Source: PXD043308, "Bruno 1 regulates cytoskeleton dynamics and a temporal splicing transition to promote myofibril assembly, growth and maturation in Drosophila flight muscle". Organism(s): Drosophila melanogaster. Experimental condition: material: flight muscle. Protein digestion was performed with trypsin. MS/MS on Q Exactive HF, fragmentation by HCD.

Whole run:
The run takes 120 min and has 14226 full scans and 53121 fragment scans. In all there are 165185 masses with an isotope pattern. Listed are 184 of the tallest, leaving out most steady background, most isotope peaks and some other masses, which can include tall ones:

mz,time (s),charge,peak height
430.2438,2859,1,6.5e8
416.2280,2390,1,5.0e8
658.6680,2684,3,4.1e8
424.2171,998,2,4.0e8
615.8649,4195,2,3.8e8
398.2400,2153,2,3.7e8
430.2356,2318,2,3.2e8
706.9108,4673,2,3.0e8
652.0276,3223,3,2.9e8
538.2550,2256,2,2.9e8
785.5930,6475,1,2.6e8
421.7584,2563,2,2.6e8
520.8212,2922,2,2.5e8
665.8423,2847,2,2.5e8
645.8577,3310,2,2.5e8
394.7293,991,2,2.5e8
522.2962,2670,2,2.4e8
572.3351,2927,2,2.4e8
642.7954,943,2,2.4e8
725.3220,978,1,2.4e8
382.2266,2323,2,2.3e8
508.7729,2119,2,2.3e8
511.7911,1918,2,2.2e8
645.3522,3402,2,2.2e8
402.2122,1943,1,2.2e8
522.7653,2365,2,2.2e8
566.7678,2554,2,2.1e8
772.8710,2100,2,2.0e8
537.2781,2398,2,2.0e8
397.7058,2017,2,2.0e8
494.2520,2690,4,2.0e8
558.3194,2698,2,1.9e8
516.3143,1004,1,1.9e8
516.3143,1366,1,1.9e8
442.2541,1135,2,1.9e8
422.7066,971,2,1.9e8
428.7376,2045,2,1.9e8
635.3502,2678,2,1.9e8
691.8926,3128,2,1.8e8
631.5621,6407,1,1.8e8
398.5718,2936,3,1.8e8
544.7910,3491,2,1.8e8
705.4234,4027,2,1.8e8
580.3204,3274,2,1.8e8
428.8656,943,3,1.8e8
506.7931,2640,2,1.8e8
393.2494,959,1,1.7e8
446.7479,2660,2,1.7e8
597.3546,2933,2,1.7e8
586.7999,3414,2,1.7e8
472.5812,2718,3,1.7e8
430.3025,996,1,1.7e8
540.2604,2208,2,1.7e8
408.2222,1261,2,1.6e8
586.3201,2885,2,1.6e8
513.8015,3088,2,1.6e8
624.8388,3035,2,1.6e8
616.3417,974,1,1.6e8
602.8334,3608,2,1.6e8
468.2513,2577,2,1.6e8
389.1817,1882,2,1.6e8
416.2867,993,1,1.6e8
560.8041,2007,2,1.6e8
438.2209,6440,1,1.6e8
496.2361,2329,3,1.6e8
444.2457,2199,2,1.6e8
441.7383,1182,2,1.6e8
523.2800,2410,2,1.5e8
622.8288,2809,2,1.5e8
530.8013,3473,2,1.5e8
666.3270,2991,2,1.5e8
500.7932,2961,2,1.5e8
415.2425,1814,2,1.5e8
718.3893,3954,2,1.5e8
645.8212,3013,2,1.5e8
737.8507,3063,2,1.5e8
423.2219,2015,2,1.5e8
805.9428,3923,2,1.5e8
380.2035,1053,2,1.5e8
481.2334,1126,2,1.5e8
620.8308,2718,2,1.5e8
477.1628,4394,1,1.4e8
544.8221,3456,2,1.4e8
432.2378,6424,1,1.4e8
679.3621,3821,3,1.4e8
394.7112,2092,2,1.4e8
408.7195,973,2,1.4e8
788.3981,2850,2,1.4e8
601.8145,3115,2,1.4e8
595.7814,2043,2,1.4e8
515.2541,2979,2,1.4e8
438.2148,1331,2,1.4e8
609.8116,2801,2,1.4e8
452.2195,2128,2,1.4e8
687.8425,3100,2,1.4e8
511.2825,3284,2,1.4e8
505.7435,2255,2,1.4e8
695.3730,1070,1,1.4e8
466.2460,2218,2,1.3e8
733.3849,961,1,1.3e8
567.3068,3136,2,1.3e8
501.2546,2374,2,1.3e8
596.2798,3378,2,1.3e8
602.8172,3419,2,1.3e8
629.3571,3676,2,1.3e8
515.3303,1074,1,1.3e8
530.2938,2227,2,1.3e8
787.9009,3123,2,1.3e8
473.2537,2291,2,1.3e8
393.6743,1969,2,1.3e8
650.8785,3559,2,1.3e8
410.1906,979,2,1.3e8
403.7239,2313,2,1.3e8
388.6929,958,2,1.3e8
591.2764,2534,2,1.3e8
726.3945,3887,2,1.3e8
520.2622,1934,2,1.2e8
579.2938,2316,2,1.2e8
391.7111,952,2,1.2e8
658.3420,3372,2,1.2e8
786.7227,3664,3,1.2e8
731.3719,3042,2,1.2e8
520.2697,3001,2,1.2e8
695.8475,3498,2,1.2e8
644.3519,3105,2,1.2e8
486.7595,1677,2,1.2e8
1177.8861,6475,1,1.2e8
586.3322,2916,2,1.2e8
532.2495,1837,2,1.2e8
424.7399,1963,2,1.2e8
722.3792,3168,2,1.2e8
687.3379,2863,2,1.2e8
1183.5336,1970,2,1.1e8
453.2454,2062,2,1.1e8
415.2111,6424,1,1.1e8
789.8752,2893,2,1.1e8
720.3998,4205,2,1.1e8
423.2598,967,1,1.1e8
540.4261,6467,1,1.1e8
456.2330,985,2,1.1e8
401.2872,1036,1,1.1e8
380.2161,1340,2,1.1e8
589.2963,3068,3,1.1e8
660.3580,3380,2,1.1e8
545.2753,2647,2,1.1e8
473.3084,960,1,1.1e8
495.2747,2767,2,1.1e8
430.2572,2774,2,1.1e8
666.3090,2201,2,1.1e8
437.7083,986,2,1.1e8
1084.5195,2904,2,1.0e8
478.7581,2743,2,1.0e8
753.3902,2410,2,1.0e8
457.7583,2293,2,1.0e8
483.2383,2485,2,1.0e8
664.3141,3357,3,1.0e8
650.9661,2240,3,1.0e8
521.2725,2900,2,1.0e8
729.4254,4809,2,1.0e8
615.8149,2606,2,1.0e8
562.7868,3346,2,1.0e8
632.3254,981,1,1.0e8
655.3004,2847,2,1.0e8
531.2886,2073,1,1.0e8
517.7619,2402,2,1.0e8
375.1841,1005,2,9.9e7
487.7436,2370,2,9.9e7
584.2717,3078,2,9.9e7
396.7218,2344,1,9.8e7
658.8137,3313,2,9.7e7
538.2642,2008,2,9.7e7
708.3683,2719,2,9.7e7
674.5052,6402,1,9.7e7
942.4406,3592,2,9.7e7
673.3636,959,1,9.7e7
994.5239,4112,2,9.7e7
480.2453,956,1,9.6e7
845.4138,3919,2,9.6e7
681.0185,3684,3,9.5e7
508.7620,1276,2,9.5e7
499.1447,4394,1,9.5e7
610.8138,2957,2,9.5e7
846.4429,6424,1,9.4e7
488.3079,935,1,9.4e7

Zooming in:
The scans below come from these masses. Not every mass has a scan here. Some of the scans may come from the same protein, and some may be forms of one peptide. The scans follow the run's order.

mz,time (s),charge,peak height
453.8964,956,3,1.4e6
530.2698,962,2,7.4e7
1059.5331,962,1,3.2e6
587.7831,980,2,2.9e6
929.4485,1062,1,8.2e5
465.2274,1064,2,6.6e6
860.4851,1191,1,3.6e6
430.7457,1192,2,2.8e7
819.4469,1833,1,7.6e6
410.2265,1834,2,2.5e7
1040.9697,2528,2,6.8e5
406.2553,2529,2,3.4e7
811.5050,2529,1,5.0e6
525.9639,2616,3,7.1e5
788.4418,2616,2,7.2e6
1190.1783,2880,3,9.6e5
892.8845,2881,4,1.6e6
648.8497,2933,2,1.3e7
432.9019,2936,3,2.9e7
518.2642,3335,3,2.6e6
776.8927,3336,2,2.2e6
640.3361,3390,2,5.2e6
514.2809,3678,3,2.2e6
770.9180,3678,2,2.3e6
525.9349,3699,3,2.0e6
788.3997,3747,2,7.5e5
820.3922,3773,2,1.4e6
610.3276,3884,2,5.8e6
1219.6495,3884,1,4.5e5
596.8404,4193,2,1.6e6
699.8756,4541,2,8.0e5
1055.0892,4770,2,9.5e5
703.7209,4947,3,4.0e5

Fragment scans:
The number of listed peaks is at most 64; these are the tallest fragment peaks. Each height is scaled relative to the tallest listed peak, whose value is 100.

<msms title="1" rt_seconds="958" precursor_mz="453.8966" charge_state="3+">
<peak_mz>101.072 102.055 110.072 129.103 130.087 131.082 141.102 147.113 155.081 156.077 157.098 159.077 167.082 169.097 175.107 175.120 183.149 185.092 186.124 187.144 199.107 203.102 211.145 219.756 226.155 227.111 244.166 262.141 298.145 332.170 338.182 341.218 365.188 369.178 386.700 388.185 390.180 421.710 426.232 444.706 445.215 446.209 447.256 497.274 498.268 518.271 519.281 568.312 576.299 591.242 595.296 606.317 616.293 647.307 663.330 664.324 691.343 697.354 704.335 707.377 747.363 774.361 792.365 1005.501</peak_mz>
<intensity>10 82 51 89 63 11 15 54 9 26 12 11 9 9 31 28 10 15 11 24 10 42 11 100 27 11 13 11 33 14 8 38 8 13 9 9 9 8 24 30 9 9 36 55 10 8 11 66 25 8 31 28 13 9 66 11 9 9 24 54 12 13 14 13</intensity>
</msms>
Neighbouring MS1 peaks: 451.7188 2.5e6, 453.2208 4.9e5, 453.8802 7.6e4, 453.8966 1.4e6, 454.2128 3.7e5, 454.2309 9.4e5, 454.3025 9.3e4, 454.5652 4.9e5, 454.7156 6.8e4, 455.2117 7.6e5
Fragment matches: y1 +K (147.11), y2 +D (262.14), y3 +K[+57.0215] (447.26), y4 +E (576.30), y5 +S (663.33), y5++ (332.17), y6 +E (792.37), y9 +AAA (1005.50), y11++ +PE (616.29), b2 +KP (226.16), b4 +EA (426.23), b5 +A (497.27), b6 +A (568.31), b7 +E (697.35), y1-H2O (129.10), y1-NH3 (130.09), y6-H2O (774.36), y6-NH3++ (388.19), b3-H2O++ (169.10), int(PEAA) (369.18), Imm-E (102.06)
Sequence: KPEAAAESEK[+57.0215]DK 0.75
Protein: Reticulon-like protein (Rtnl1, E1JHT6), if the peptide is right

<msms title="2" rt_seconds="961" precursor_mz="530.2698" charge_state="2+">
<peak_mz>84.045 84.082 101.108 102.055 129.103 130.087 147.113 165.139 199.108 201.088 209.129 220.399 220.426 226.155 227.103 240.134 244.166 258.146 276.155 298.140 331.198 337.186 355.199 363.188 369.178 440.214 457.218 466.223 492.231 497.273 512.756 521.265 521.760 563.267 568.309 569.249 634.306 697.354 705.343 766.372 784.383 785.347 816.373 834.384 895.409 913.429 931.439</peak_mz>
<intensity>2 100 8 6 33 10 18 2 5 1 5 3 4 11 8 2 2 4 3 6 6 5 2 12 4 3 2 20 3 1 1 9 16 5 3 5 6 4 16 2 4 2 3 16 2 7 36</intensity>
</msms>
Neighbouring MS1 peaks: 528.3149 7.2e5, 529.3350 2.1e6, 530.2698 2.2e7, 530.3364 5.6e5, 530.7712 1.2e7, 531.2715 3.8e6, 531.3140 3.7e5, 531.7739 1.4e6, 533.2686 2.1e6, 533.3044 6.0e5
Fragment matches: y1 +K (147.11), y2 +E (276.16), y3 +S (363.19), y4 +E (492.23), y5 +A (563.27), y6 +A (634.31), y7 +A (705.34), y8 +E (834.38), y9 +P (931.44), y9++ (466.22), b2 +KP (226.16), b3 +E (355.20), b5 +AA (497.27), b6 +A (568.31), b7 +E (697.35), b8 +S (784.38), b9 +E (913.43), b9++ (457.22), y1-H2O (129.10), y1-NH3 (130.09), y2-H2O (258.15), y8-H2O (816.37), b2-NH3 (209.13), b3-H2O (337.19), b5-H2O++ (240.13), b8-H2O (766.37), b9-H2O (895.41), a1 (101.11), precursor-H2O++ (521.27), precursor-NH3++ (521.76), int(PE-CO) (199.11), int(EA) (201.09), int(PE) (227.10), int(PEA) (298.14), int(PEAA) (369.18), int(PEAAA) (440.21), Imm-E-H2O (84.05), Imm-K-NH3 (84.08), Imm-E (102.06)
Sequence: KPEAAAESEK 0.99
Protein: Reticulon-like protein (Rtnl1, E1JHT6)

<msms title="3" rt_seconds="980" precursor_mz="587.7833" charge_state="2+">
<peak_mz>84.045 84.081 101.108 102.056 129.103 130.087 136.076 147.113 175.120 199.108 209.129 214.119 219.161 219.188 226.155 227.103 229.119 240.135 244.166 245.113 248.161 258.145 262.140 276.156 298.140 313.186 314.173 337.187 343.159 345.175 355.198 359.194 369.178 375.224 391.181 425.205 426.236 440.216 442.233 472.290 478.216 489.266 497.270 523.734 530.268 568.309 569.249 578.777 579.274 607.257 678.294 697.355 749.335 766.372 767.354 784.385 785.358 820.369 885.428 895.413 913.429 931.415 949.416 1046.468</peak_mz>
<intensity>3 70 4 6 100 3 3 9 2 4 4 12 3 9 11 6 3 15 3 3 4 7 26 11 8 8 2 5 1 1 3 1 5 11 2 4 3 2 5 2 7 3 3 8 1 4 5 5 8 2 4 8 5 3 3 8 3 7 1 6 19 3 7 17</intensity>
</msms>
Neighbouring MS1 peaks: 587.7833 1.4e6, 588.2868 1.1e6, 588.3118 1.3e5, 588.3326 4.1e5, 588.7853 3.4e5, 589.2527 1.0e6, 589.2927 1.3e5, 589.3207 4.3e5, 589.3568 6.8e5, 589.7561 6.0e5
Relative to scan 2, the neutral mass is about 115.03 Da heavier. Recurring here: scan 2's b2, b3, b5, b6, b7, b8 and b9. Shifted by that mass: that scan's y1 to 262.14 (y2 here), y2 to 391.18 (y3 here), y3 to 478.22 (y4 here), y4 to 607.26 (y5 here), y5 to 678.29 (y6 here).
Fragment matches: y2 +KD (262.14), y3 +E (391.18), y4 +S (478.22), y5 +E (607.26), y6 +A (678.29), y7 +A (749.34), y8 +A (820.37), y9 +E (949.42), y10 +P (1046.47), y10++ (523.73), b2 +KP (226.16), b3 +E (355.20), b4 +A (426.24), b5 +A (497.27), b6 +A (568.31), b7 +E (697.36), b8 +S (784.39), b9 +E (913.43), y2-NH3 (245.11), b2-NH3 (209.13), b3-H2O (337.19), b5-H2O++ (240.14), b8-H2O (766.37), b8-NH3 (767.35), b9-H2O (895.41), a1 (101.11), a9 (885.43), precursor-H2O++ (578.78), precursor-NH3++ (579.27), int(AAA) (214.12), int(PEA) (298.14), int(EAAA) (343.16), int(SEK) (345.18), int(PEAA) (369.18), int(PEAAA) (440.22), Imm-E-H2O (84.05), Imm-K-NH3 (84.08), Imm-E (102.06)
Sequence: KPEAAAESEKD 0.99
Protein: Reticulon-like protein (Rtnl1, E1JHT6)

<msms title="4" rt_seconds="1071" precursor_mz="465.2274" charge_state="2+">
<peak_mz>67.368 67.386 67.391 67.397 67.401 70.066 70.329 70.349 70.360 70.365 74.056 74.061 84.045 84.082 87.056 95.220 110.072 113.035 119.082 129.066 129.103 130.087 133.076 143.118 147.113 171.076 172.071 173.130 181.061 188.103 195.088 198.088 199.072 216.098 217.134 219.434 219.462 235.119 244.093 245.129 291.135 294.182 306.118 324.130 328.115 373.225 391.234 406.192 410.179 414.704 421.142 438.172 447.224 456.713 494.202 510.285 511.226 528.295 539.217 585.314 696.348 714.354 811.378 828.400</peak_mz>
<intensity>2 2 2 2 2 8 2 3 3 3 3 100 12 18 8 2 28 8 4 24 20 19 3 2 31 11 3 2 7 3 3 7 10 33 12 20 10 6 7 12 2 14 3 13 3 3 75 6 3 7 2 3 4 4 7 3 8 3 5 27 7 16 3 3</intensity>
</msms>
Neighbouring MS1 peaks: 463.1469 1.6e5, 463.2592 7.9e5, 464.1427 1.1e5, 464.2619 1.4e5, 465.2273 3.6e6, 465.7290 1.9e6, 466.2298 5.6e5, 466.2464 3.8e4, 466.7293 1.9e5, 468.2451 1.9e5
Fragment matches: y1 +K (147.11), y2 +F (294.18), y3 +P (391.23), y4 +H (528.30), y5 +G (585.31), y6 +E (714.35), y7 +N (828.40), y7++ (414.70), b2 +TN (216.10), b5 +EGH (539.22), y1-H2O (129.10), y1-NH3 (130.09), y3-H2O (373.23), y4-H2O (510.29), y6-H2O (696.35), y7-NH3 (811.38), y7-NH3++ (406.19), b2-H2O (198.09), b2-NH3 (199.07), b3-NH3 (328.12), a1 (74.06), a2 (188.10), a5 (511.23), precursor-NH3++ (456.71), int(GH) (195.09), int(PF-CO) (217.13), int(HP) (235.12), int(NE) (244.09), int(PF) (245.13), int(EGH-H2O) (306.12), int(EGH) (324.13), int(NEGH) (438.17), Imm-P (70.07), Imm-E-H2O (84.05), Imm-K-NH3 (84.08), Imm-N (87.06), Imm-H (110.07)
Sequence: TNEGHPFK 0.99
Protein: Reticulon-like protein (Rtnl1, E1JHT6)

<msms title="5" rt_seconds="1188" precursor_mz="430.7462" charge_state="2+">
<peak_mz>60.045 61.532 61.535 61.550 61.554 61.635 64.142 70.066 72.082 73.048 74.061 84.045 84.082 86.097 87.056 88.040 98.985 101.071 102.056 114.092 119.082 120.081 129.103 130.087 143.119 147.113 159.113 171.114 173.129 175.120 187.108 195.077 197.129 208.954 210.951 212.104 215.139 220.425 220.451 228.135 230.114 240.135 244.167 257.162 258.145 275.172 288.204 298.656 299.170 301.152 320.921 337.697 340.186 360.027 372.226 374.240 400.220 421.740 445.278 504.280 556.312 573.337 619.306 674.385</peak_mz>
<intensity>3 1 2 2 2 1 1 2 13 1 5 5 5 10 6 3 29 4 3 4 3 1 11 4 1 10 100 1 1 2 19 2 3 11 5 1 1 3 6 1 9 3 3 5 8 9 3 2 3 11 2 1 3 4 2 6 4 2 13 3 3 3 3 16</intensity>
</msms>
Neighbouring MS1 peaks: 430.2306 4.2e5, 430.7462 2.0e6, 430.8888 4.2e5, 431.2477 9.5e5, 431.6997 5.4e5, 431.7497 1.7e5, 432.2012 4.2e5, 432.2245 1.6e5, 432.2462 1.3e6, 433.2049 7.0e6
Fragment matches: y1 +K (147.11), y2 +Q (275.17), y3 +V (374.24), y4 +A (445.28), y5 +Q (573.34), y6 +T (674.39), y6++ (337.70), b2 +SV (187.11), y1-H2O (129.10), y1-NH3 (130.09), y2-H2O (257.16), y2-NH3 (258.15), y5-NH3 (556.31), a1 (60.05), a2 (159.11), precursor-H2O++ (421.74), int(AV-CO) (143.12), int(AV) (171.11), int(TQ-H2O) (212.10), int(VQ) (228.14), int(TQ) (230.11), int(QAV) (299.17), int(TQA) (301.15), int(VTQA) (400.22), Imm-V (72.08), Imm-T (74.06), Imm-Q-NH3 (84.05), Imm-K-NH3 (84.08), Imm-Q (101.07)
Sequence: SVTQAVQK 0.99
Protein: Reticulon-like protein (Rtnl1, E1JHT6)

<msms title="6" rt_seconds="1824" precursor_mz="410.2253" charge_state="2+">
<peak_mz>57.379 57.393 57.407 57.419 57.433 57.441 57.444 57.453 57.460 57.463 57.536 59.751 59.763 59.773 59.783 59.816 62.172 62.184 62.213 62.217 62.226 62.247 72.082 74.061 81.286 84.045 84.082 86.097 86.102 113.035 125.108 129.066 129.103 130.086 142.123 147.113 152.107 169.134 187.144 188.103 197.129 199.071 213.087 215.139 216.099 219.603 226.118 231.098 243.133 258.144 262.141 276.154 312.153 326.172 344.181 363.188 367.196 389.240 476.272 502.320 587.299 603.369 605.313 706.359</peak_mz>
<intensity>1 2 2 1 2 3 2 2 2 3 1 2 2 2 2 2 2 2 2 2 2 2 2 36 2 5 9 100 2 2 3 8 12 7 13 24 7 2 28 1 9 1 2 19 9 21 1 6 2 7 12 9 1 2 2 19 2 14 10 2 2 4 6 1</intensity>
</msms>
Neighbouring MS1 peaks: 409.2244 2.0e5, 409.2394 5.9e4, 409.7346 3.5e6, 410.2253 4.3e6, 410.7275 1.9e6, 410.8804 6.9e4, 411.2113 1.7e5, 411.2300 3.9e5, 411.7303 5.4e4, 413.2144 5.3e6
Fragment matches: y1 +K (147.11), y2 +D (262.14), y3 +T (363.19), y4 +I (476.27), y5 +E (605.31), y6 +T (706.36), b2 +LT (215.14), b3 +E (344.18), y1-H2O (129.10), y1-NH3 (130.09), y5-H2O (587.30), b2-H2O (197.13), b3-H2O (326.17), a2 (187.14), int(TE-H2O) (213.09), int(TE) (231.10), int(EI) (243.13), Imm-T (74.06), Imm-E-H2O (84.05), Imm-K-NH3 (84.08), Imm-L/I (86.10)
Sequence: LTEITDK 0.99
Protein: Reticulon-like protein (Rtnl1, E1JHT6)

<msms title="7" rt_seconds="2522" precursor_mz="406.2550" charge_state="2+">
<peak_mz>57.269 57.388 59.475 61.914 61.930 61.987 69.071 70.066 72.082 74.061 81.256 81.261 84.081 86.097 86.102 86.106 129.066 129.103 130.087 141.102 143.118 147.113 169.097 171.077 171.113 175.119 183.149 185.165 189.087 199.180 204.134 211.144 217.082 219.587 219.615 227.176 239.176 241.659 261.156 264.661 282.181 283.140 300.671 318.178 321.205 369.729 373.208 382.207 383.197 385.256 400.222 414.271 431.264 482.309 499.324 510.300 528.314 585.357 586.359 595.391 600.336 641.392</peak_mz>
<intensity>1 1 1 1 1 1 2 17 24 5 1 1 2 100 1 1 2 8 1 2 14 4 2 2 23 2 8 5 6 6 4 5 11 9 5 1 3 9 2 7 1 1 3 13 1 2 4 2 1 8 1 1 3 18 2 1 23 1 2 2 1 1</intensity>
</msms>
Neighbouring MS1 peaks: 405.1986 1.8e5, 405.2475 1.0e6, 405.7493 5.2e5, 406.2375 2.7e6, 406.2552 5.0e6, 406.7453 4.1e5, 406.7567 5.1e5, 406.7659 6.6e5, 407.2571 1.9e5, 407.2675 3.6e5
Fragment matches: y1 +K (147.11), y2 +N (261.16), y3 +G (318.18), y4 +I (431.26), y5 +P (528.31), y5++ (264.66), y6 +I (641.39), y6++ (321.21), b2 +VA (171.11), y1-H2O (129.10), y1-NH3 (130.09), a2 (143.12), int(IP-CO) (183.15), int(IP) (211.14), int(AIP) (282.18), int(PIGN) (382.21), Imm-P (70.07), Imm-V (72.08), Imm-K-NH3 (84.08), Imm-L/I (86.10)
Sequence: VAIPIGNK 0.99
Protein: Reticulon-like protein (Rtnl1, E1JHT6)

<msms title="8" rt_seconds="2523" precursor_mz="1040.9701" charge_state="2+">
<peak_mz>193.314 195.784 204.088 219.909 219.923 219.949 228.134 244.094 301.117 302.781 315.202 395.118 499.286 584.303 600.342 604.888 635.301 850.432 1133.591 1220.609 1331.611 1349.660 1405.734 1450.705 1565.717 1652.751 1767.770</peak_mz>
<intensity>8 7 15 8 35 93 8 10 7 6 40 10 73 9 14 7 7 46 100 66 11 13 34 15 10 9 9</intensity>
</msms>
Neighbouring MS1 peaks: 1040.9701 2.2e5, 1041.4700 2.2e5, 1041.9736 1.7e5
Fragment matches: y3 +PAK (315.20), y5 +PS (499.29), y6 +T (600.34), y8 +SY (850.43), y11 +PSV (1133.59), y12 +S (1220.61), y13 +E (1349.66), y14 +T (1450.71), y15 +D (1565.72), y16 +S (1652.75), y17 +D (1767.77), int(QD) (244.09), int(PSVSYT) (635.30)
Sequence: ANQDSDTESPSVSYTPSPAK 0.99
Protein: Reticulon-like protein (Rtnl1, E1JHT6)

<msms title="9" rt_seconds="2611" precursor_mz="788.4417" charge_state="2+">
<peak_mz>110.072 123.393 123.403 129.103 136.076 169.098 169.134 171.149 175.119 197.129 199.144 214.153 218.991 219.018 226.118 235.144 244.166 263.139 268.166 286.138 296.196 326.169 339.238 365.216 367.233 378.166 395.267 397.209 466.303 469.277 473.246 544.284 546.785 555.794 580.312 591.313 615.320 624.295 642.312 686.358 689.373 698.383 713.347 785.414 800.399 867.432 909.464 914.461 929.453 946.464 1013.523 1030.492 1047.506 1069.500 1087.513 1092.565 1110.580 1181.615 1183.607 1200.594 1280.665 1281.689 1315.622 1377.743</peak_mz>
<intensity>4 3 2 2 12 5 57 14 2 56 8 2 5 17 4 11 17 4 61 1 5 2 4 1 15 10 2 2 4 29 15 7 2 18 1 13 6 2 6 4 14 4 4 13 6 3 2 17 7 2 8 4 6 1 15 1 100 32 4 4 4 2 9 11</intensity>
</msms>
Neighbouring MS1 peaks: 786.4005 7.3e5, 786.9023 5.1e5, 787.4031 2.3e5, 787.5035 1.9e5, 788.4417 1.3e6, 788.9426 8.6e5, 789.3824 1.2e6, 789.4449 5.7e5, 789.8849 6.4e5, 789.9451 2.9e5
Fragment matches: y2 +PK (244.17), y4 +PQ (469.28), y6 +TQ (698.38), y7 +S (785.41), y8 +E (914.46), y9 +V (1013.52), y10 +P (1110.58), y10++ (555.79), y11 +A (1181.62), y11++ (591.31), y13 +PV (1377.74), y13++ (689.37), b2 +VV (199.14), b3 +P (296.20), b4 +V (395.27), b5 +A (466.30), y1-H2O (129.10), y5-NH3 (580.31), y10-H2O (1092.57), y10-H2O++ (546.79), a2 (171.15), int(AP) (169.10), int(VP-CO) (169.13), int(VP) (197.13), int(QP) (226.12), int(PVA) (268.17), int(PVE) (326.17), int(PVAP) (365.22), int(VPVA) (367.23), int(APVE) (397.21), int(PVESTQ) (642.31)
Sequence: VVPVAPVESTQPQPK 0.99
Protein: Reticulon-like protein (Rtnl1, E1JHT6)

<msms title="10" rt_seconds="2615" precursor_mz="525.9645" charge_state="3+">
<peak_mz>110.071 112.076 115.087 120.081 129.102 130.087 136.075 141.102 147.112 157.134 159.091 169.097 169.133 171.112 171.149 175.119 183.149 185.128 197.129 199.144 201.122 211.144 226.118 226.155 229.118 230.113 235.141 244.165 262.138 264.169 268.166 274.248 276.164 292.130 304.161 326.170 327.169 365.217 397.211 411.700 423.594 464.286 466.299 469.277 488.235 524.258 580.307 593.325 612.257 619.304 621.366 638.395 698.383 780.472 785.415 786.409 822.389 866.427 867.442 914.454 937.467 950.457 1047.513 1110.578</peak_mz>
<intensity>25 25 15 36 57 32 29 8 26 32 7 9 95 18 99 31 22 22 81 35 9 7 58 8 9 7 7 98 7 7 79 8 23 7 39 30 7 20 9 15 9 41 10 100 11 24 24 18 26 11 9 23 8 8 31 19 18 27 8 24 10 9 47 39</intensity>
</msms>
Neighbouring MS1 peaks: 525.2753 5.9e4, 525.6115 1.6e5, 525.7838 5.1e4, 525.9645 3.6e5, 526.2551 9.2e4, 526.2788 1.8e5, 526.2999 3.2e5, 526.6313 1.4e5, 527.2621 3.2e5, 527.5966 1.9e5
The same neutral mass as scan 9, in a different charge state and at about the same time. Recurring here: scan 9's b2, b5, y2, y4, y6, y7, y8 and y10.
Fragment matches: y1 +K (147.11), y2 +P (244.17), y4 +PQ (469.28), y4++ (235.14), y6 +TQ (698.38), y7 +S (785.42), y8 +E (914.45), y10 +PV (1110.58), b2 +VV (199.14), b5 +PVA (466.30), y1-H2O (129.10), y1-NH3 (130.09), y2-H2O (226.16), y5-NH3 (580.31), a2 (171.15), int(PVA) (268.17), int(PVE) (326.17), int(PVAP) (365.22), int(APVE) (397.21), int(PVAPV) (464.29), int(PVAPVE) (593.33)
Sequence: VVPVAPVESTQPQPK 0.99
Protein: Reticulon-like protein (Rtnl1, E1JHT6)

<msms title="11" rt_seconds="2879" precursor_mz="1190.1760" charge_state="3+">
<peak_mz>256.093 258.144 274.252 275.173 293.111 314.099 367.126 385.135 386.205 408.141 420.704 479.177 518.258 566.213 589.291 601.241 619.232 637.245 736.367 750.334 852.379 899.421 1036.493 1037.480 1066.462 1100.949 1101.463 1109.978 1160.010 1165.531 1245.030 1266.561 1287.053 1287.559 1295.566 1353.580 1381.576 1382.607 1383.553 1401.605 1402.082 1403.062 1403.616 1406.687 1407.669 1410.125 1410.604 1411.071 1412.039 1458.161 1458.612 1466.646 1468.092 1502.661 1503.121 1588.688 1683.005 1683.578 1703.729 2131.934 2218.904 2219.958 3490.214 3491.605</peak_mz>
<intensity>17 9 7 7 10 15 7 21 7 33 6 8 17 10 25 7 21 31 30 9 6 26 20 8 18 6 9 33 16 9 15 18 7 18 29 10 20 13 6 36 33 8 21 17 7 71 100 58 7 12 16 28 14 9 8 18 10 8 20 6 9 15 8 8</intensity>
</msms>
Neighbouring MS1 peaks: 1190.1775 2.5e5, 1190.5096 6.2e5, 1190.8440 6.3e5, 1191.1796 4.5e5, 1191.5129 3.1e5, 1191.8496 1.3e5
Fragment matches: y2 +QK (275.17), y4 +NE (518.26), y5 +A (589.29), y6 +F (736.37), y7 +Y (899.42), y8 +H (1036.49), y9 +E (1165.53), y10 +T (1266.56), y11 +H (1403.62), y13 +NA (1588.69), y14 +D (1703.73), y14++ (852.38), y19 (2131.93), y19++ (1066.46), y20 +S (2218.90), y20++ (1109.98), y23++ +GNV (1245.03), y24++ +T (1295.57), y26++ +GD (1381.58), y27++ +G (1410.13), y28++ +L (1466.65), b4 (479.18), b5 +S (566.21), b6 +A (637.25), b7 +L (750.33), y2-NH3 (258.14), y3-H2O (386.21), y20-H2O++ (1100.95), y20-NH3++ (1101.46), y24-NH3++ (1287.05), y27-NH3++ (1401.61), b6-H2O (619.23), int(YE) (293.11), int(YED) (408.14), y24-NH3++ isotope (1287.56)
Sequence: AYEDSALGGDTGNVSGGAQDDNAHTEHYFANEQK 0.99
Protein: Reticulon-like protein (Rtnl1, E1JHT6)

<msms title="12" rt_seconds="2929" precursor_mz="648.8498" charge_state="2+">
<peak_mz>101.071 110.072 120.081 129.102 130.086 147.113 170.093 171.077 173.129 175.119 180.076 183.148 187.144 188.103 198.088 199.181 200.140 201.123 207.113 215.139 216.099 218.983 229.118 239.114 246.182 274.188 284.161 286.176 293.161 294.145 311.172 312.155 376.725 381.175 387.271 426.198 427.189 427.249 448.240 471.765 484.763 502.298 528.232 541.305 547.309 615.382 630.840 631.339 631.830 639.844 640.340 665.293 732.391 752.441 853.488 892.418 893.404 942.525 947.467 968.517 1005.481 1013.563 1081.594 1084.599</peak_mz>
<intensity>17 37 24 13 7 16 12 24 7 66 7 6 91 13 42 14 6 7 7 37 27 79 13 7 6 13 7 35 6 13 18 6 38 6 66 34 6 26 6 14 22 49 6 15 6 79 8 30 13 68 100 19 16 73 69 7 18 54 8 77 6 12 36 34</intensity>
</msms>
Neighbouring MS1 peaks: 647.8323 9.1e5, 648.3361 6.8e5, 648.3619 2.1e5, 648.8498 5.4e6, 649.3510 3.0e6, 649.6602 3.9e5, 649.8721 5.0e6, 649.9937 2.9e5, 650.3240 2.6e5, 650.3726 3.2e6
Fragment matches: y1 +R (175.12), y2 +V (274.19), y3 +L (387.27), y4 +D (502.30), y5 +L (615.38), y6 +H (752.44), y6++ (376.73), y7 +T (853.49), y7++ (427.25), y8 +D (968.52), y8++ (484.76), y9 +I (1081.59), y9++ (541.31), b2 +QS (216.10), b2-H2O (198.09), b3-H2O (311.17), b3-NH3 (312.16), b4-H2O (426.20), b5-NH3 (528.23), b6-NH3 (665.29), b8-H2O (892.42), b8-NH3 (893.40), a1 (101.07), a2 (188.10), precursor-H2O++ (639.84), precursor-NH3++ (640.34), int(SI-CO) (173.13), int(SI) (201.12), int(ID) (229.12), int(TH) (239.11), Imm-H (110.07)
Sequence: QSIDTHLDLVR 0.99
Protein: Reticulon-like protein (Rtnl1, E1JHT6)

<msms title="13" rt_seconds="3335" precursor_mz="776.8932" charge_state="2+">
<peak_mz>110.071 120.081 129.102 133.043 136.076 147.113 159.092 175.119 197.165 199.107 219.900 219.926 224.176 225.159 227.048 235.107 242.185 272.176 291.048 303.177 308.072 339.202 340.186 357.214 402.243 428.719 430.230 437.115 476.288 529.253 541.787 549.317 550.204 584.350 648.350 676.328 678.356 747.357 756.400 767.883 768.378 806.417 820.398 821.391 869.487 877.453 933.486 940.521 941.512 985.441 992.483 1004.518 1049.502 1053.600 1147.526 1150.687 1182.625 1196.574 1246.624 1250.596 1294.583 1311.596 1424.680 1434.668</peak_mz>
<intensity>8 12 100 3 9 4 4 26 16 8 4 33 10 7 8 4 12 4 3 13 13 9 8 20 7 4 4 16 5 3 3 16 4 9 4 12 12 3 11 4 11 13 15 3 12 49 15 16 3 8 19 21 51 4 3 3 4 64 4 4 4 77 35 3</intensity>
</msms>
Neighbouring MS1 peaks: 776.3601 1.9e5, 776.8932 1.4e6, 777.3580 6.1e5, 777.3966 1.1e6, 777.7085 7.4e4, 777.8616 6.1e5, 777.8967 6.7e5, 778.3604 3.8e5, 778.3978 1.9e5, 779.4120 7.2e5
Fragment matches: y1 +R (175.12), y2 +Q (303.18), y3 +V (402.24), y4 +F (549.32), y5 +E (678.36), y6 +Q (806.42), y7 +A (877.45), y8 +D (992.48), y9 +G (1049.50), y10 +F (1196.57), y11 +D (1311.60), y12 +L (1424.68), b2 +KL (242.19), b3 +D (357.21), b6 +FGD (676.33), b7 +A (747.36), b11 (1250.60), y7-H2O++ (430.23), y11-NH3 (1294.58), b2-H2O (224.18), b2-NH3 (225.16), b3-H2O (339.20), b3-NH3 (340.19), precursor-H2O++ (767.88), precursor-NH3++ (768.38), Imm-F (120.08)
Sequence: KLDFGDAQEFVQR 0.99
Protein: Reticulon-like protein (Rtnl1, E1JHT6)

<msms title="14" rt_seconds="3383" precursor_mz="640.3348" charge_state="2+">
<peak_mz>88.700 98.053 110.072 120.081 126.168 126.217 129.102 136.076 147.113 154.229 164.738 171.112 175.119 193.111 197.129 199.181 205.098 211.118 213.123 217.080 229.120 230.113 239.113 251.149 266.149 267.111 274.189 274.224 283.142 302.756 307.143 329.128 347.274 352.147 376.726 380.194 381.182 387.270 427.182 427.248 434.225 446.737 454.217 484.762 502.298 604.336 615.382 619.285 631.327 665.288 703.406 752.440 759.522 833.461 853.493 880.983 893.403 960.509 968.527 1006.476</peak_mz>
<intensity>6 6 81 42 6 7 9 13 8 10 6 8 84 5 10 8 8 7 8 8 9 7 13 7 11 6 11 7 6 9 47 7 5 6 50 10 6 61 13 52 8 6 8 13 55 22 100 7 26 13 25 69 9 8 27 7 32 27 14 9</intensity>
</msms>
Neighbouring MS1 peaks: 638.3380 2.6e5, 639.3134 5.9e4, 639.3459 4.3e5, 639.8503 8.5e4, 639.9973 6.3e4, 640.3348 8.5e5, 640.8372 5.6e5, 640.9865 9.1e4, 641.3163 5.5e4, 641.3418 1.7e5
Relative to scan 12, this peptide measures about 17.03 Da lighter. Recurring here: that scan's y4, y5, y6, y6++, y7, y7++, y8 and y8++.
Fragment matches: y1 +R (175.12), y2 +V (274.19), y3 +L (387.27), y4 +D (502.30), y5 +L (615.38), y6 +H (752.44), y6++ (376.73), y7 +T (853.49), y7++ (427.25), y8 +D (968.53), y8++ (484.76), b4 (427.18), b6 +TH (665.29), b8 +LD (893.40), b9 +L (1006.48), b7-NH3++ (381.18), precursor-H2O++ (631.33), int(TH-CO) (211.12), int(DT) (217.08), int(ID) (229.12), int(TH) (239.11), int(HL) (251.15), Imm-H (110.07)
Sequence: [-17.0265]-QSIDTHLDLVR 0.99
Protein: Reticulon-like protein (Rtnl1, E1JHT6)

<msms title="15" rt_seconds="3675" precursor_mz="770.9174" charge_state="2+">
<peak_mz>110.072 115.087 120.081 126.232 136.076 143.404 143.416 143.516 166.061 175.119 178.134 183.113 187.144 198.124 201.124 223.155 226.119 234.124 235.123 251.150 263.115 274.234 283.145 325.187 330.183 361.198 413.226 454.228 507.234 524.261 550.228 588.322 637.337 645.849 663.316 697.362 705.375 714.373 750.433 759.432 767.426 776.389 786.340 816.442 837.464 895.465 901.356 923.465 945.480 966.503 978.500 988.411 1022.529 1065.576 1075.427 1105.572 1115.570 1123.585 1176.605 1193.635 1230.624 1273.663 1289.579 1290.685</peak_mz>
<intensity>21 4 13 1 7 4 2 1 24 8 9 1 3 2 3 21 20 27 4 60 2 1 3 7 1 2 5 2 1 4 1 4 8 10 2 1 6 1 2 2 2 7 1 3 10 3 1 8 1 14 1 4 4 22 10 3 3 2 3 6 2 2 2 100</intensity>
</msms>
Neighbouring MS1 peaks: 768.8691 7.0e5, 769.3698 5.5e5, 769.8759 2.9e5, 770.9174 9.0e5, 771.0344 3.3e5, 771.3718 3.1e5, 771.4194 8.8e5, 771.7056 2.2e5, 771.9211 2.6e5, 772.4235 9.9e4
Fragment matches: y1 +R (175.12), y2 +W (361.20), y3 +Y (524.26), y4 +I (637.34), y5 +L (750.43), y6 +S (837.46), y7 +E (966.50), y8 +V (1065.58), y9 +Q (1193.64), y10 +P (1290.69), y10++ (645.85), y11++ +H (714.37), b2 +LH (251.15), y3-NH3 (507.23), y9-NH3 (1176.61), y9-H2O++ (588.32), y10-NH3 (1273.66), y11-H2O++ (705.38), a2 (223.16), int(SL-H2O) (183.11), int(PQ-CO) (198.12), int(SL) (201.12), int(PQ) (226.12), int(PQV) (325.19), int(PQVE) (454.23), Imm-H (110.07), Imm-Y (136.08)
Sequence: LHPQVESLIYWR 0.99
Protein: Reticulon-like protein (Rtnl1, E1JHT6)
Probably co-isolated: YRDDILFVTISSDEEDHTR (3+, m/z 771.03): y3 (413.23), b4 (550.23), b6 (776.39), y6 (786.34), b7 (923.47), b8 (1022.53), y9 (1075.43), b9 (1123.59)

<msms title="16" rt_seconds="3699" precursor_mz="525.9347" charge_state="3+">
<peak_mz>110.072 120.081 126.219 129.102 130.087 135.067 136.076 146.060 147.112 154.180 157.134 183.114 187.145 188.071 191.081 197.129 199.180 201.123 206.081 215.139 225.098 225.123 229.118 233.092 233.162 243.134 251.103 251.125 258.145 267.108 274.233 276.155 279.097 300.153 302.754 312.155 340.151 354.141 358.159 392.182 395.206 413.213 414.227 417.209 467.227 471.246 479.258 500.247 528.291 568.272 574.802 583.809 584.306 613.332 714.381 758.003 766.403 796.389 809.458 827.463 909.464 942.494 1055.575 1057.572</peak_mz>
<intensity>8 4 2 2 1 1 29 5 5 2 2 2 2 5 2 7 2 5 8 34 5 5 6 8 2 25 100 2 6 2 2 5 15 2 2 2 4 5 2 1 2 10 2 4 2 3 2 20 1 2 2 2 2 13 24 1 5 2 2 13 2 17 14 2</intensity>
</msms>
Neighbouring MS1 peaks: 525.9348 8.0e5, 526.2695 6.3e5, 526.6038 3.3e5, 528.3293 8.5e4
Fragment matches: y1 +K (147.11), y2 +E (276.16), y3 +H (413.21), y4 +S (500.25), y5 +L (613.33), y6 +T (714.38), y7 +L (827.46), y8 +D (942.49), y9 +L (1055.58), y9++ (528.29), b2 +DY (279.10), b3 +L (392.18), y1-H2O (129.10), y1-NH3 (130.09), y2-H2O (258.15), y3-H2O (395.21), y7-H2O (809.46), y10-H2O++ (583.81), y10-NH3++ (584.31), a2 (251.10), int(LS-H2O) (183.11), int(LT-CO) (187.15), int(LT-H2O) (197.13), int(LS) (201.12), int(LT) (215.14), int(SH) (225.10), int(LE-H2O) (225.12), int(LD) (229.12), int(LE) (243.13), int(HE) (267.11), int(ELD-H2O) (340.15), int(SHE) (354.14), int(ELD) (358.16), int(LSHE) (467.23), int(LELD) (471.25), Imm-H (110.07), Imm-Y (136.08)
Sequence: DYLELDLTLSHEK 0.99
Protein: Reticulon-like protein (Rtnl1, E1JHT6)

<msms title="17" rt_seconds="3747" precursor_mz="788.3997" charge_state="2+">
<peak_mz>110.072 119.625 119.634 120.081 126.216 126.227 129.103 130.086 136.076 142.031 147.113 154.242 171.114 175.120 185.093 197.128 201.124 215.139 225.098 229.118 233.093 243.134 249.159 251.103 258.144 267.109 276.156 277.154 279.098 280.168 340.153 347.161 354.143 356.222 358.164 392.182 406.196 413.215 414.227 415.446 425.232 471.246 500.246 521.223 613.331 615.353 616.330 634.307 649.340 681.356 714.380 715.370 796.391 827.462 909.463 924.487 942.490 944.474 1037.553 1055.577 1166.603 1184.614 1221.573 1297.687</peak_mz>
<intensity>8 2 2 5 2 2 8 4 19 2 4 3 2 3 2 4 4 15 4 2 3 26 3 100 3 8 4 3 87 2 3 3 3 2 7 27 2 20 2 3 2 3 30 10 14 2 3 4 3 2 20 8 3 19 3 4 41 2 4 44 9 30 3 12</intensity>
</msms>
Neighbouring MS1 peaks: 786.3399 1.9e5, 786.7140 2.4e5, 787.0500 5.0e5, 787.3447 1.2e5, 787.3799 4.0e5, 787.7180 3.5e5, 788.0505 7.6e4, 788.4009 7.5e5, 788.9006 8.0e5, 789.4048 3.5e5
Same neutral mass as scan 16, in a different charge state. Shared peaks include scan 16's y2, y3, y4, y5, y6, y7, y8 and y9.
Fragment matches: y1 +K (147.11), y2 +E (276.16), y3 +H (413.22), y4 +S (500.25), y5 +L (613.33), y6 +T (714.38), y7 +L (827.46), y8 +D (942.49), y9 +L (1055.58), y10 +E (1184.61), y11 +L (1297.69), b2 +DY (279.10), b3 +L (392.18), b4 +E (521.22), b5 +L (634.31), y1-H2O (129.10), y1-NH3 (130.09), y2-H2O (258.14), y8-H2O (924.49), y9-H2O (1037.55), y10-H2O (1166.60), a2 (251.10), int(LT-H2O) (197.13), int(LS) (201.12), int(LT) (215.14), int(SH) (225.10), int(LD) (229.12), int(LE) (243.13), int(YL-CO) (249.16), int(HE) (267.11), int(YL) (277.15), int(ELD-H2O) (340.15), int(SHE) (354.14), int(ELD) (358.16), int(YLE) (406.20), int(LELD) (471.25), Imm-H (110.07), Imm-Y (136.08)
Sequence: DYLELDLTLSHEK 0.99
Protein: Reticulon-like protein (Rtnl1, E1JHT6)

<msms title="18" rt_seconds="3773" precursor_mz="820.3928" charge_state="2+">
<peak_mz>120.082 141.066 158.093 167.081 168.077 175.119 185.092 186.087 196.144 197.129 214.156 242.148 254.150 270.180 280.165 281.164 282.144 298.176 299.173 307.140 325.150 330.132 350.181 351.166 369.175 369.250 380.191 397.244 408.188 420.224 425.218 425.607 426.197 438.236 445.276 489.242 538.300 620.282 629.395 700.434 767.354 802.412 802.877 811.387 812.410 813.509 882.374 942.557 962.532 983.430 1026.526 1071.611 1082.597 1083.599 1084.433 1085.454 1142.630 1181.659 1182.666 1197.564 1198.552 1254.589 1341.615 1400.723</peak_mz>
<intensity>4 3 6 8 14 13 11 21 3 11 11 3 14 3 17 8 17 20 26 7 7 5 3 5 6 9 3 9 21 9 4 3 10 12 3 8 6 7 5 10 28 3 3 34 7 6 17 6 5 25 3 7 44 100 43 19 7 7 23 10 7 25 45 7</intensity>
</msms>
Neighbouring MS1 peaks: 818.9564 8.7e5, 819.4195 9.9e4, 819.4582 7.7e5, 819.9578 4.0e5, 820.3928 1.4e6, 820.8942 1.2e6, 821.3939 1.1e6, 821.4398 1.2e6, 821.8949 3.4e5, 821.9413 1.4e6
Fragment matches: y1 +R (175.12), y4 +NAE (489.24), y5 +M (620.28), y6 +F (767.35), y7 +D (882.37), y8 +T (983.43), y10 +LT (1197.56), y11 +G (1254.59), y12 +S (1341.62), b2 +QG (186.09), b3 +I (299.17), b2-H2O (168.08), b3-H2O (281.16), b3-NH3 (282.14), b4-NH3 (369.18), b5-H2O (425.22), b5-NH3 (426.20), b6-H2O (538.30), a2 (158.09), precursor-H2O++ (811.39), Imm-F (120.08)
Sequence: QGISGLTTDFMNAER 0.99
Protein: Reticulon-like protein (Rtnl1, E1JHT6)

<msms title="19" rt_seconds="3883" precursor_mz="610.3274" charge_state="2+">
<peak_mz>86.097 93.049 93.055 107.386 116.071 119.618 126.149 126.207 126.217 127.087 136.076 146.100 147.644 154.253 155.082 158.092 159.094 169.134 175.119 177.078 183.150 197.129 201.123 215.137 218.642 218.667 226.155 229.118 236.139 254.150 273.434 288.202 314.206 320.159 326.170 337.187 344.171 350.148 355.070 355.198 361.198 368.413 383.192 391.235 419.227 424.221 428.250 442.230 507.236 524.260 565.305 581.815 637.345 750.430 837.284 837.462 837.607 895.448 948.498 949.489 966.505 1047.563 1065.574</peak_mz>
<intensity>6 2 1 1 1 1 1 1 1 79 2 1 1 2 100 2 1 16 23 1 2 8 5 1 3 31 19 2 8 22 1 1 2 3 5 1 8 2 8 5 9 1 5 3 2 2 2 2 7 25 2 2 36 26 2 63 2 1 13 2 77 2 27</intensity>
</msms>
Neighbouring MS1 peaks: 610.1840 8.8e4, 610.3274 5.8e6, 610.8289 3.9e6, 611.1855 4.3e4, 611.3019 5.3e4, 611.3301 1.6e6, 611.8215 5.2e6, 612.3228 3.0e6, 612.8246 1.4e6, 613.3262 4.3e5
Fragment matches: y1 +R (175.12), y2 +W (361.20), y3 +Y (524.26), y4 +I (637.35), y5 +L (750.43), y6 +S (837.46), y7 +E (966.51), y8 +V (1065.57), y9++ +P (581.82), b2 +GP (155.08), b3 +V (254.15), b4 +E (383.19), y1-NH3 (158.09), y2-NH3 (344.17), y3-NH3 (507.24), y7-H2O (948.50), y8-H2O (1047.56), b3-H2O (236.14), a2 (127.09), a3 (226.16), a4 (355.20), int(PV-CO) (169.13), int(PV) (197.13), int(SL) (201.12), int(VE) (229.12), int(SLI) (314.21), int(PVE) (326.17), int(YW) (350.15), Imm-L/I (86.10), Imm-Y (136.08), Imm-W (159.09)
Sequence: GPVESLIYWR 0.99
Protein: a variant or close relative of Reticulon-like protein (Rtnl1, E1JHT6)

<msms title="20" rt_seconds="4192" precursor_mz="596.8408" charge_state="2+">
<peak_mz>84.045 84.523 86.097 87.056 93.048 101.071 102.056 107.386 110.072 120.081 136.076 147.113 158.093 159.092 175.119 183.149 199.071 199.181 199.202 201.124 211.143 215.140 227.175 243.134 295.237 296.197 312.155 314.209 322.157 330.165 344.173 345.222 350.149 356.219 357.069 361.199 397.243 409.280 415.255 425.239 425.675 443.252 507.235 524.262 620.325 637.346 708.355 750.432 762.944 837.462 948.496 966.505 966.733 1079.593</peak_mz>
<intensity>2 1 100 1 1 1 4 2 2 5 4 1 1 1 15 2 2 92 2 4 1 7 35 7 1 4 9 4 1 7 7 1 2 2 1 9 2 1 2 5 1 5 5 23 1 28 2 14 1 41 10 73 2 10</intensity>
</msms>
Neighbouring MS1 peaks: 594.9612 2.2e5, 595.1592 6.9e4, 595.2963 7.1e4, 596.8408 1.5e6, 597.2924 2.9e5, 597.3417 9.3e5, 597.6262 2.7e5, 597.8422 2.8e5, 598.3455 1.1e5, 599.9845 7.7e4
Fragment matches: y1 +R (175.12), y2 +W (361.20), y3 +Y (524.26), y4 +I (637.35), y5 +L (750.43), y6 +S (837.46), y7 +E (966.51), y8 +L (1079.59), b2 +LL (227.18), b3 +E (356.22), b4 +S (443.25), y1-NH3 (158.09), y2-NH3 (344.17), y3-NH3 (507.24), y4-NH3 (620.33), y7-H2O (948.50), b4-H2O (425.24), a2 (199.18), a4 (415.26), int(SL) (201.12), int(LE-CO) (215.14), int(LE) (243.13), int(SLI-H2O) (296.20), int(LES-H2O) (312.16), int(SLI) (314.21), int(YW-CO) (322.16), int(LES) (330.17), int(YW) (350.15), Imm-E-H2O (84.05), Imm-L/I (86.10), Imm-E (102.06), Imm-Y (136.08), Imm-W (159.09)
Sequence: LLESLIYWR 0.99
Protein: a variant or close relative of Reticulon-like protein (Rtnl1, E1JHT6)

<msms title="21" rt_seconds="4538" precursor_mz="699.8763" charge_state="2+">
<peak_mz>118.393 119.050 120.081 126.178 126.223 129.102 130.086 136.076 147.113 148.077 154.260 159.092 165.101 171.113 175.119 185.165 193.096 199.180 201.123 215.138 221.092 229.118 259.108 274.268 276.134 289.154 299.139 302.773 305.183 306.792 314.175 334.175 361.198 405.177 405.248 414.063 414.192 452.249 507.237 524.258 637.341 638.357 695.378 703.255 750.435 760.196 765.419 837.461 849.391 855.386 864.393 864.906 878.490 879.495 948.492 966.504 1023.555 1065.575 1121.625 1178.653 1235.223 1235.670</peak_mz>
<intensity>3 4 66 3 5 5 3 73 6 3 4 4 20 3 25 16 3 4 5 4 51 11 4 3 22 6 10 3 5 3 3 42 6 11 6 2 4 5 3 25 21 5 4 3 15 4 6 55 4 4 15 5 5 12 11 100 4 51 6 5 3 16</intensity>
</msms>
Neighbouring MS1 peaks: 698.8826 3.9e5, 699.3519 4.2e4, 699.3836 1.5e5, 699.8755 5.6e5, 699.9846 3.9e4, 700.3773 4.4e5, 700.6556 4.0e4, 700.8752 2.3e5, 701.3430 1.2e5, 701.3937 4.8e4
Fragment matches: y1 +R (175.12), y2 +W (361.20), y3 +Y (524.26), y4 +I (637.34), y5 +L (750.44), y6 +S (837.46), y7 +E (966.50), y8 +V (1065.58), y9 +L (1178.65), y10 +G (1235.67), b2 +YG (221.09), b3 +L (334.18), y3-NH3 (507.24), y7-H2O (948.49), a2 (193.10), int(GL) (171.11), int(SL) (201.12), int(VE) (229.12), Imm-Y (136.08), Imm-W (159.09)
Sequence: YGLVESLIYWR 0.99
Protein: a variant or close relative of Reticulon-like protein (Rtnl1, E1JHT6)

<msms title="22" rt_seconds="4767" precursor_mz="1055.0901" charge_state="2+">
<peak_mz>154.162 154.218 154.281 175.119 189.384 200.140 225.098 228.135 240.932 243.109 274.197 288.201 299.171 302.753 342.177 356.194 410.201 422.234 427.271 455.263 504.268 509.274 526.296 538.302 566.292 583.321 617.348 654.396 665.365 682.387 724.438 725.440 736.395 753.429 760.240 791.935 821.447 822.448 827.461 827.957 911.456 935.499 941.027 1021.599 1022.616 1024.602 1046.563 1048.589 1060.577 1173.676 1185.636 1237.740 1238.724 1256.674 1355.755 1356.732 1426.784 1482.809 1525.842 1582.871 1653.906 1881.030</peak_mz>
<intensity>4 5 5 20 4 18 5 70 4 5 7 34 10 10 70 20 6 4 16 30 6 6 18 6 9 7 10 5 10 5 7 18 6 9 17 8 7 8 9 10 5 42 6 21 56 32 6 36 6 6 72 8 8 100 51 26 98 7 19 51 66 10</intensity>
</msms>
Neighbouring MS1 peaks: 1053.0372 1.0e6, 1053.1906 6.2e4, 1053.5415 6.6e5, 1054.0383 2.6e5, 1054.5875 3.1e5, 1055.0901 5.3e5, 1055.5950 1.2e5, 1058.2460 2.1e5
Fragment matches: y1 +R (175.12), y2 +L (288.20), y4 +SE (504.27), y7 +GFI (821.45), y8 +N (935.50), y9 +I (1048.59), y10 +H (1185.64), y11 +A (1256.67), y12 +V (1355.76), y13 +A (1426.78), y14 +V (1525.84), y15 +G (1582.87), y15++ (791.94), y16 +A (1653.91), y16++ (827.46), y18 +NI (1881.03), y18++ (941.03), b2 +VQ (228.14), b3 +N (342.18), b4 +I (455.26), b5 +A (526.30), b6 +G (583.32), b7 +V (682.39), b8 +A (753.43), b11 +VAH (1060.58), b12 +I (1173.68), b5-NH3 (509.27), b6-NH3 (566.29), b7-NH3 (665.37), b8-NH3 (736.40), a2 (200.14), a7 (654.40), int(QN) (243.11), int(NIA) (299.17), int(QNI) (356.19), y7 isotope (822.45), y16++ isotope (827.96)
Sequence: VQNIAGVAVAHINGFISELR as its M+1 isotope 0.99
Protein: Reticulon-like protein (Rtnl1, E1JHT6)

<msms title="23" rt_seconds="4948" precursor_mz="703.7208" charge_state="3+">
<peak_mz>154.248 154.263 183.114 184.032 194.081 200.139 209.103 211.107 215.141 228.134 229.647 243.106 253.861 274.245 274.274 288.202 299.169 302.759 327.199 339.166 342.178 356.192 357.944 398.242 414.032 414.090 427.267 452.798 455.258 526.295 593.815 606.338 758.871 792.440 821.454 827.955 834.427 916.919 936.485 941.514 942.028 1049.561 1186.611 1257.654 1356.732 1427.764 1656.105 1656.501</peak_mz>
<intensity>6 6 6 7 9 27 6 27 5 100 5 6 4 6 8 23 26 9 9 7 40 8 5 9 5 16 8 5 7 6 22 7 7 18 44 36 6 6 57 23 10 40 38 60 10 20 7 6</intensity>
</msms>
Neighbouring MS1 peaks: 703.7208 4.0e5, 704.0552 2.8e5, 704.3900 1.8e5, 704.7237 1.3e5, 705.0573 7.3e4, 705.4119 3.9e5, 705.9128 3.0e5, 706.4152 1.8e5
Fragment matches: y2 +LR (288.20), y7 (821.45), y8 +N[+0.9840] (936.49), y9 +I (1049.56), y10 +H (1186.61), y10++ (593.82), y11 +A (1257.65), y12 +V (1356.73), y13 +A (1427.76), y15++ +GV (792.44), y16++ +A (827.96), y18++ +NI (941.51), b2 +VQ (228.13), b3 +N (342.18), b4 +I (455.26), b5 +A (526.30), b2-NH3 (211.11), a2 (200.14), a4 (427.27), int(AH) (209.10), int(NIA) (299.17), int(QNI) (356.19)
Sequence: VQNIAGVAVAHIN[+0.9840]GFISELR 0.99
Protein: Reticulon-like protein (Rtnl1, E1JHT6)

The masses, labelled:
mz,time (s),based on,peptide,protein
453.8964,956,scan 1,KPEAAAESEK[+57.0215]DK (uncertain),"Rtnl1, if the peptide is right"
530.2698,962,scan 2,KPEAAAESEK,Rtnl1
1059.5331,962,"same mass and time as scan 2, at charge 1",KPEAAAESEK,Rtnl1
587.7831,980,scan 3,KPEAAAESEKD,Rtnl1
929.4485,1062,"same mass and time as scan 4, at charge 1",TNEGHPFK,Rtnl1
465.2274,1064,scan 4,TNEGHPFK,Rtnl1
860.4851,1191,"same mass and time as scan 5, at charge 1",SVTQAVQK,Rtnl1
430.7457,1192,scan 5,SVTQAVQK,Rtnl1
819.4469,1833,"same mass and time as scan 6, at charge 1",LTEITDK,Rtnl1
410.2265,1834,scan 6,LTEITDK,Rtnl1
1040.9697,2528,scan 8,ANQDSDTESPSVSYTPSPAK,Rtnl1
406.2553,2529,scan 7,VAIPIGNK,Rtnl1
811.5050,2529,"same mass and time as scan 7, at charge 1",VAIPIGNK,Rtnl1
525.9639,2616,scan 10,VVPVAPVESTQPQPK,Rtnl1
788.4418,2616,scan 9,VVPVAPVESTQPQPK,Rtnl1
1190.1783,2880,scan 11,AYEDSALGGDTGNVSGGAQDDNAHTEHYFANEQK,Rtnl1
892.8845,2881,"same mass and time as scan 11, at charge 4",AYEDSALGGDTGNVSGGAQDDNAHTEHYFANEQK,Rtnl1
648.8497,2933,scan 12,QSIDTHLDLVR,Rtnl1
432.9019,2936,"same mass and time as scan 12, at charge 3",QSIDTHLDLVR,Rtnl1
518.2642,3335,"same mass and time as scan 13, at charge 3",KLDFGDAQEFVQR,Rtnl1
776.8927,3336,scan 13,KLDFGDAQEFVQR,Rtnl1
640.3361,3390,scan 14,[-17.0265]-QSIDTHLDLVR,Rtnl1
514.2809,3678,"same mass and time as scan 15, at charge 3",LHPQVESLIYWR,Rtnl1
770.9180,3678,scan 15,LHPQVESLIYWR,Rtnl1
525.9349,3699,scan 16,DYLELDLTLSHEK,Rtnl1
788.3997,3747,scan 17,DYLELDLTLSHEK,Rtnl1
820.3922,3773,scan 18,QGISGLTTDFMNAER,Rtnl1
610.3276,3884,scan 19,GPVESLIYWR,a variant or close relative of Rtnl1
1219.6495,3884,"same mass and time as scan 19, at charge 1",GPVESLIYWR,a variant or close relative of Rtnl1
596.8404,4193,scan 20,LLESLIYWR,a variant or close relative of Rtnl1
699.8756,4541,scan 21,YGLVESLIYWR,a variant or close relative of Rtnl1
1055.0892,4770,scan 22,VQNIAGVAVAHINGFISELR as its M+1 isotope,Rtnl1
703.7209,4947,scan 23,VQNIAGVAVAHIN[+0.9840]GFISELR,Rtnl1

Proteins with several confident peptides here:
- Scans 2, 3, 4, 5, 6, 7, 8, 9, 10, 11, 12, 13, 14, 15, 16, 17, 18, 19, 20, 21, 22 and 23: 18 peptides of Reticulon-like protein (Rtnl1, E1JHT6) or of its close relatives. Scan 1 may belong here too.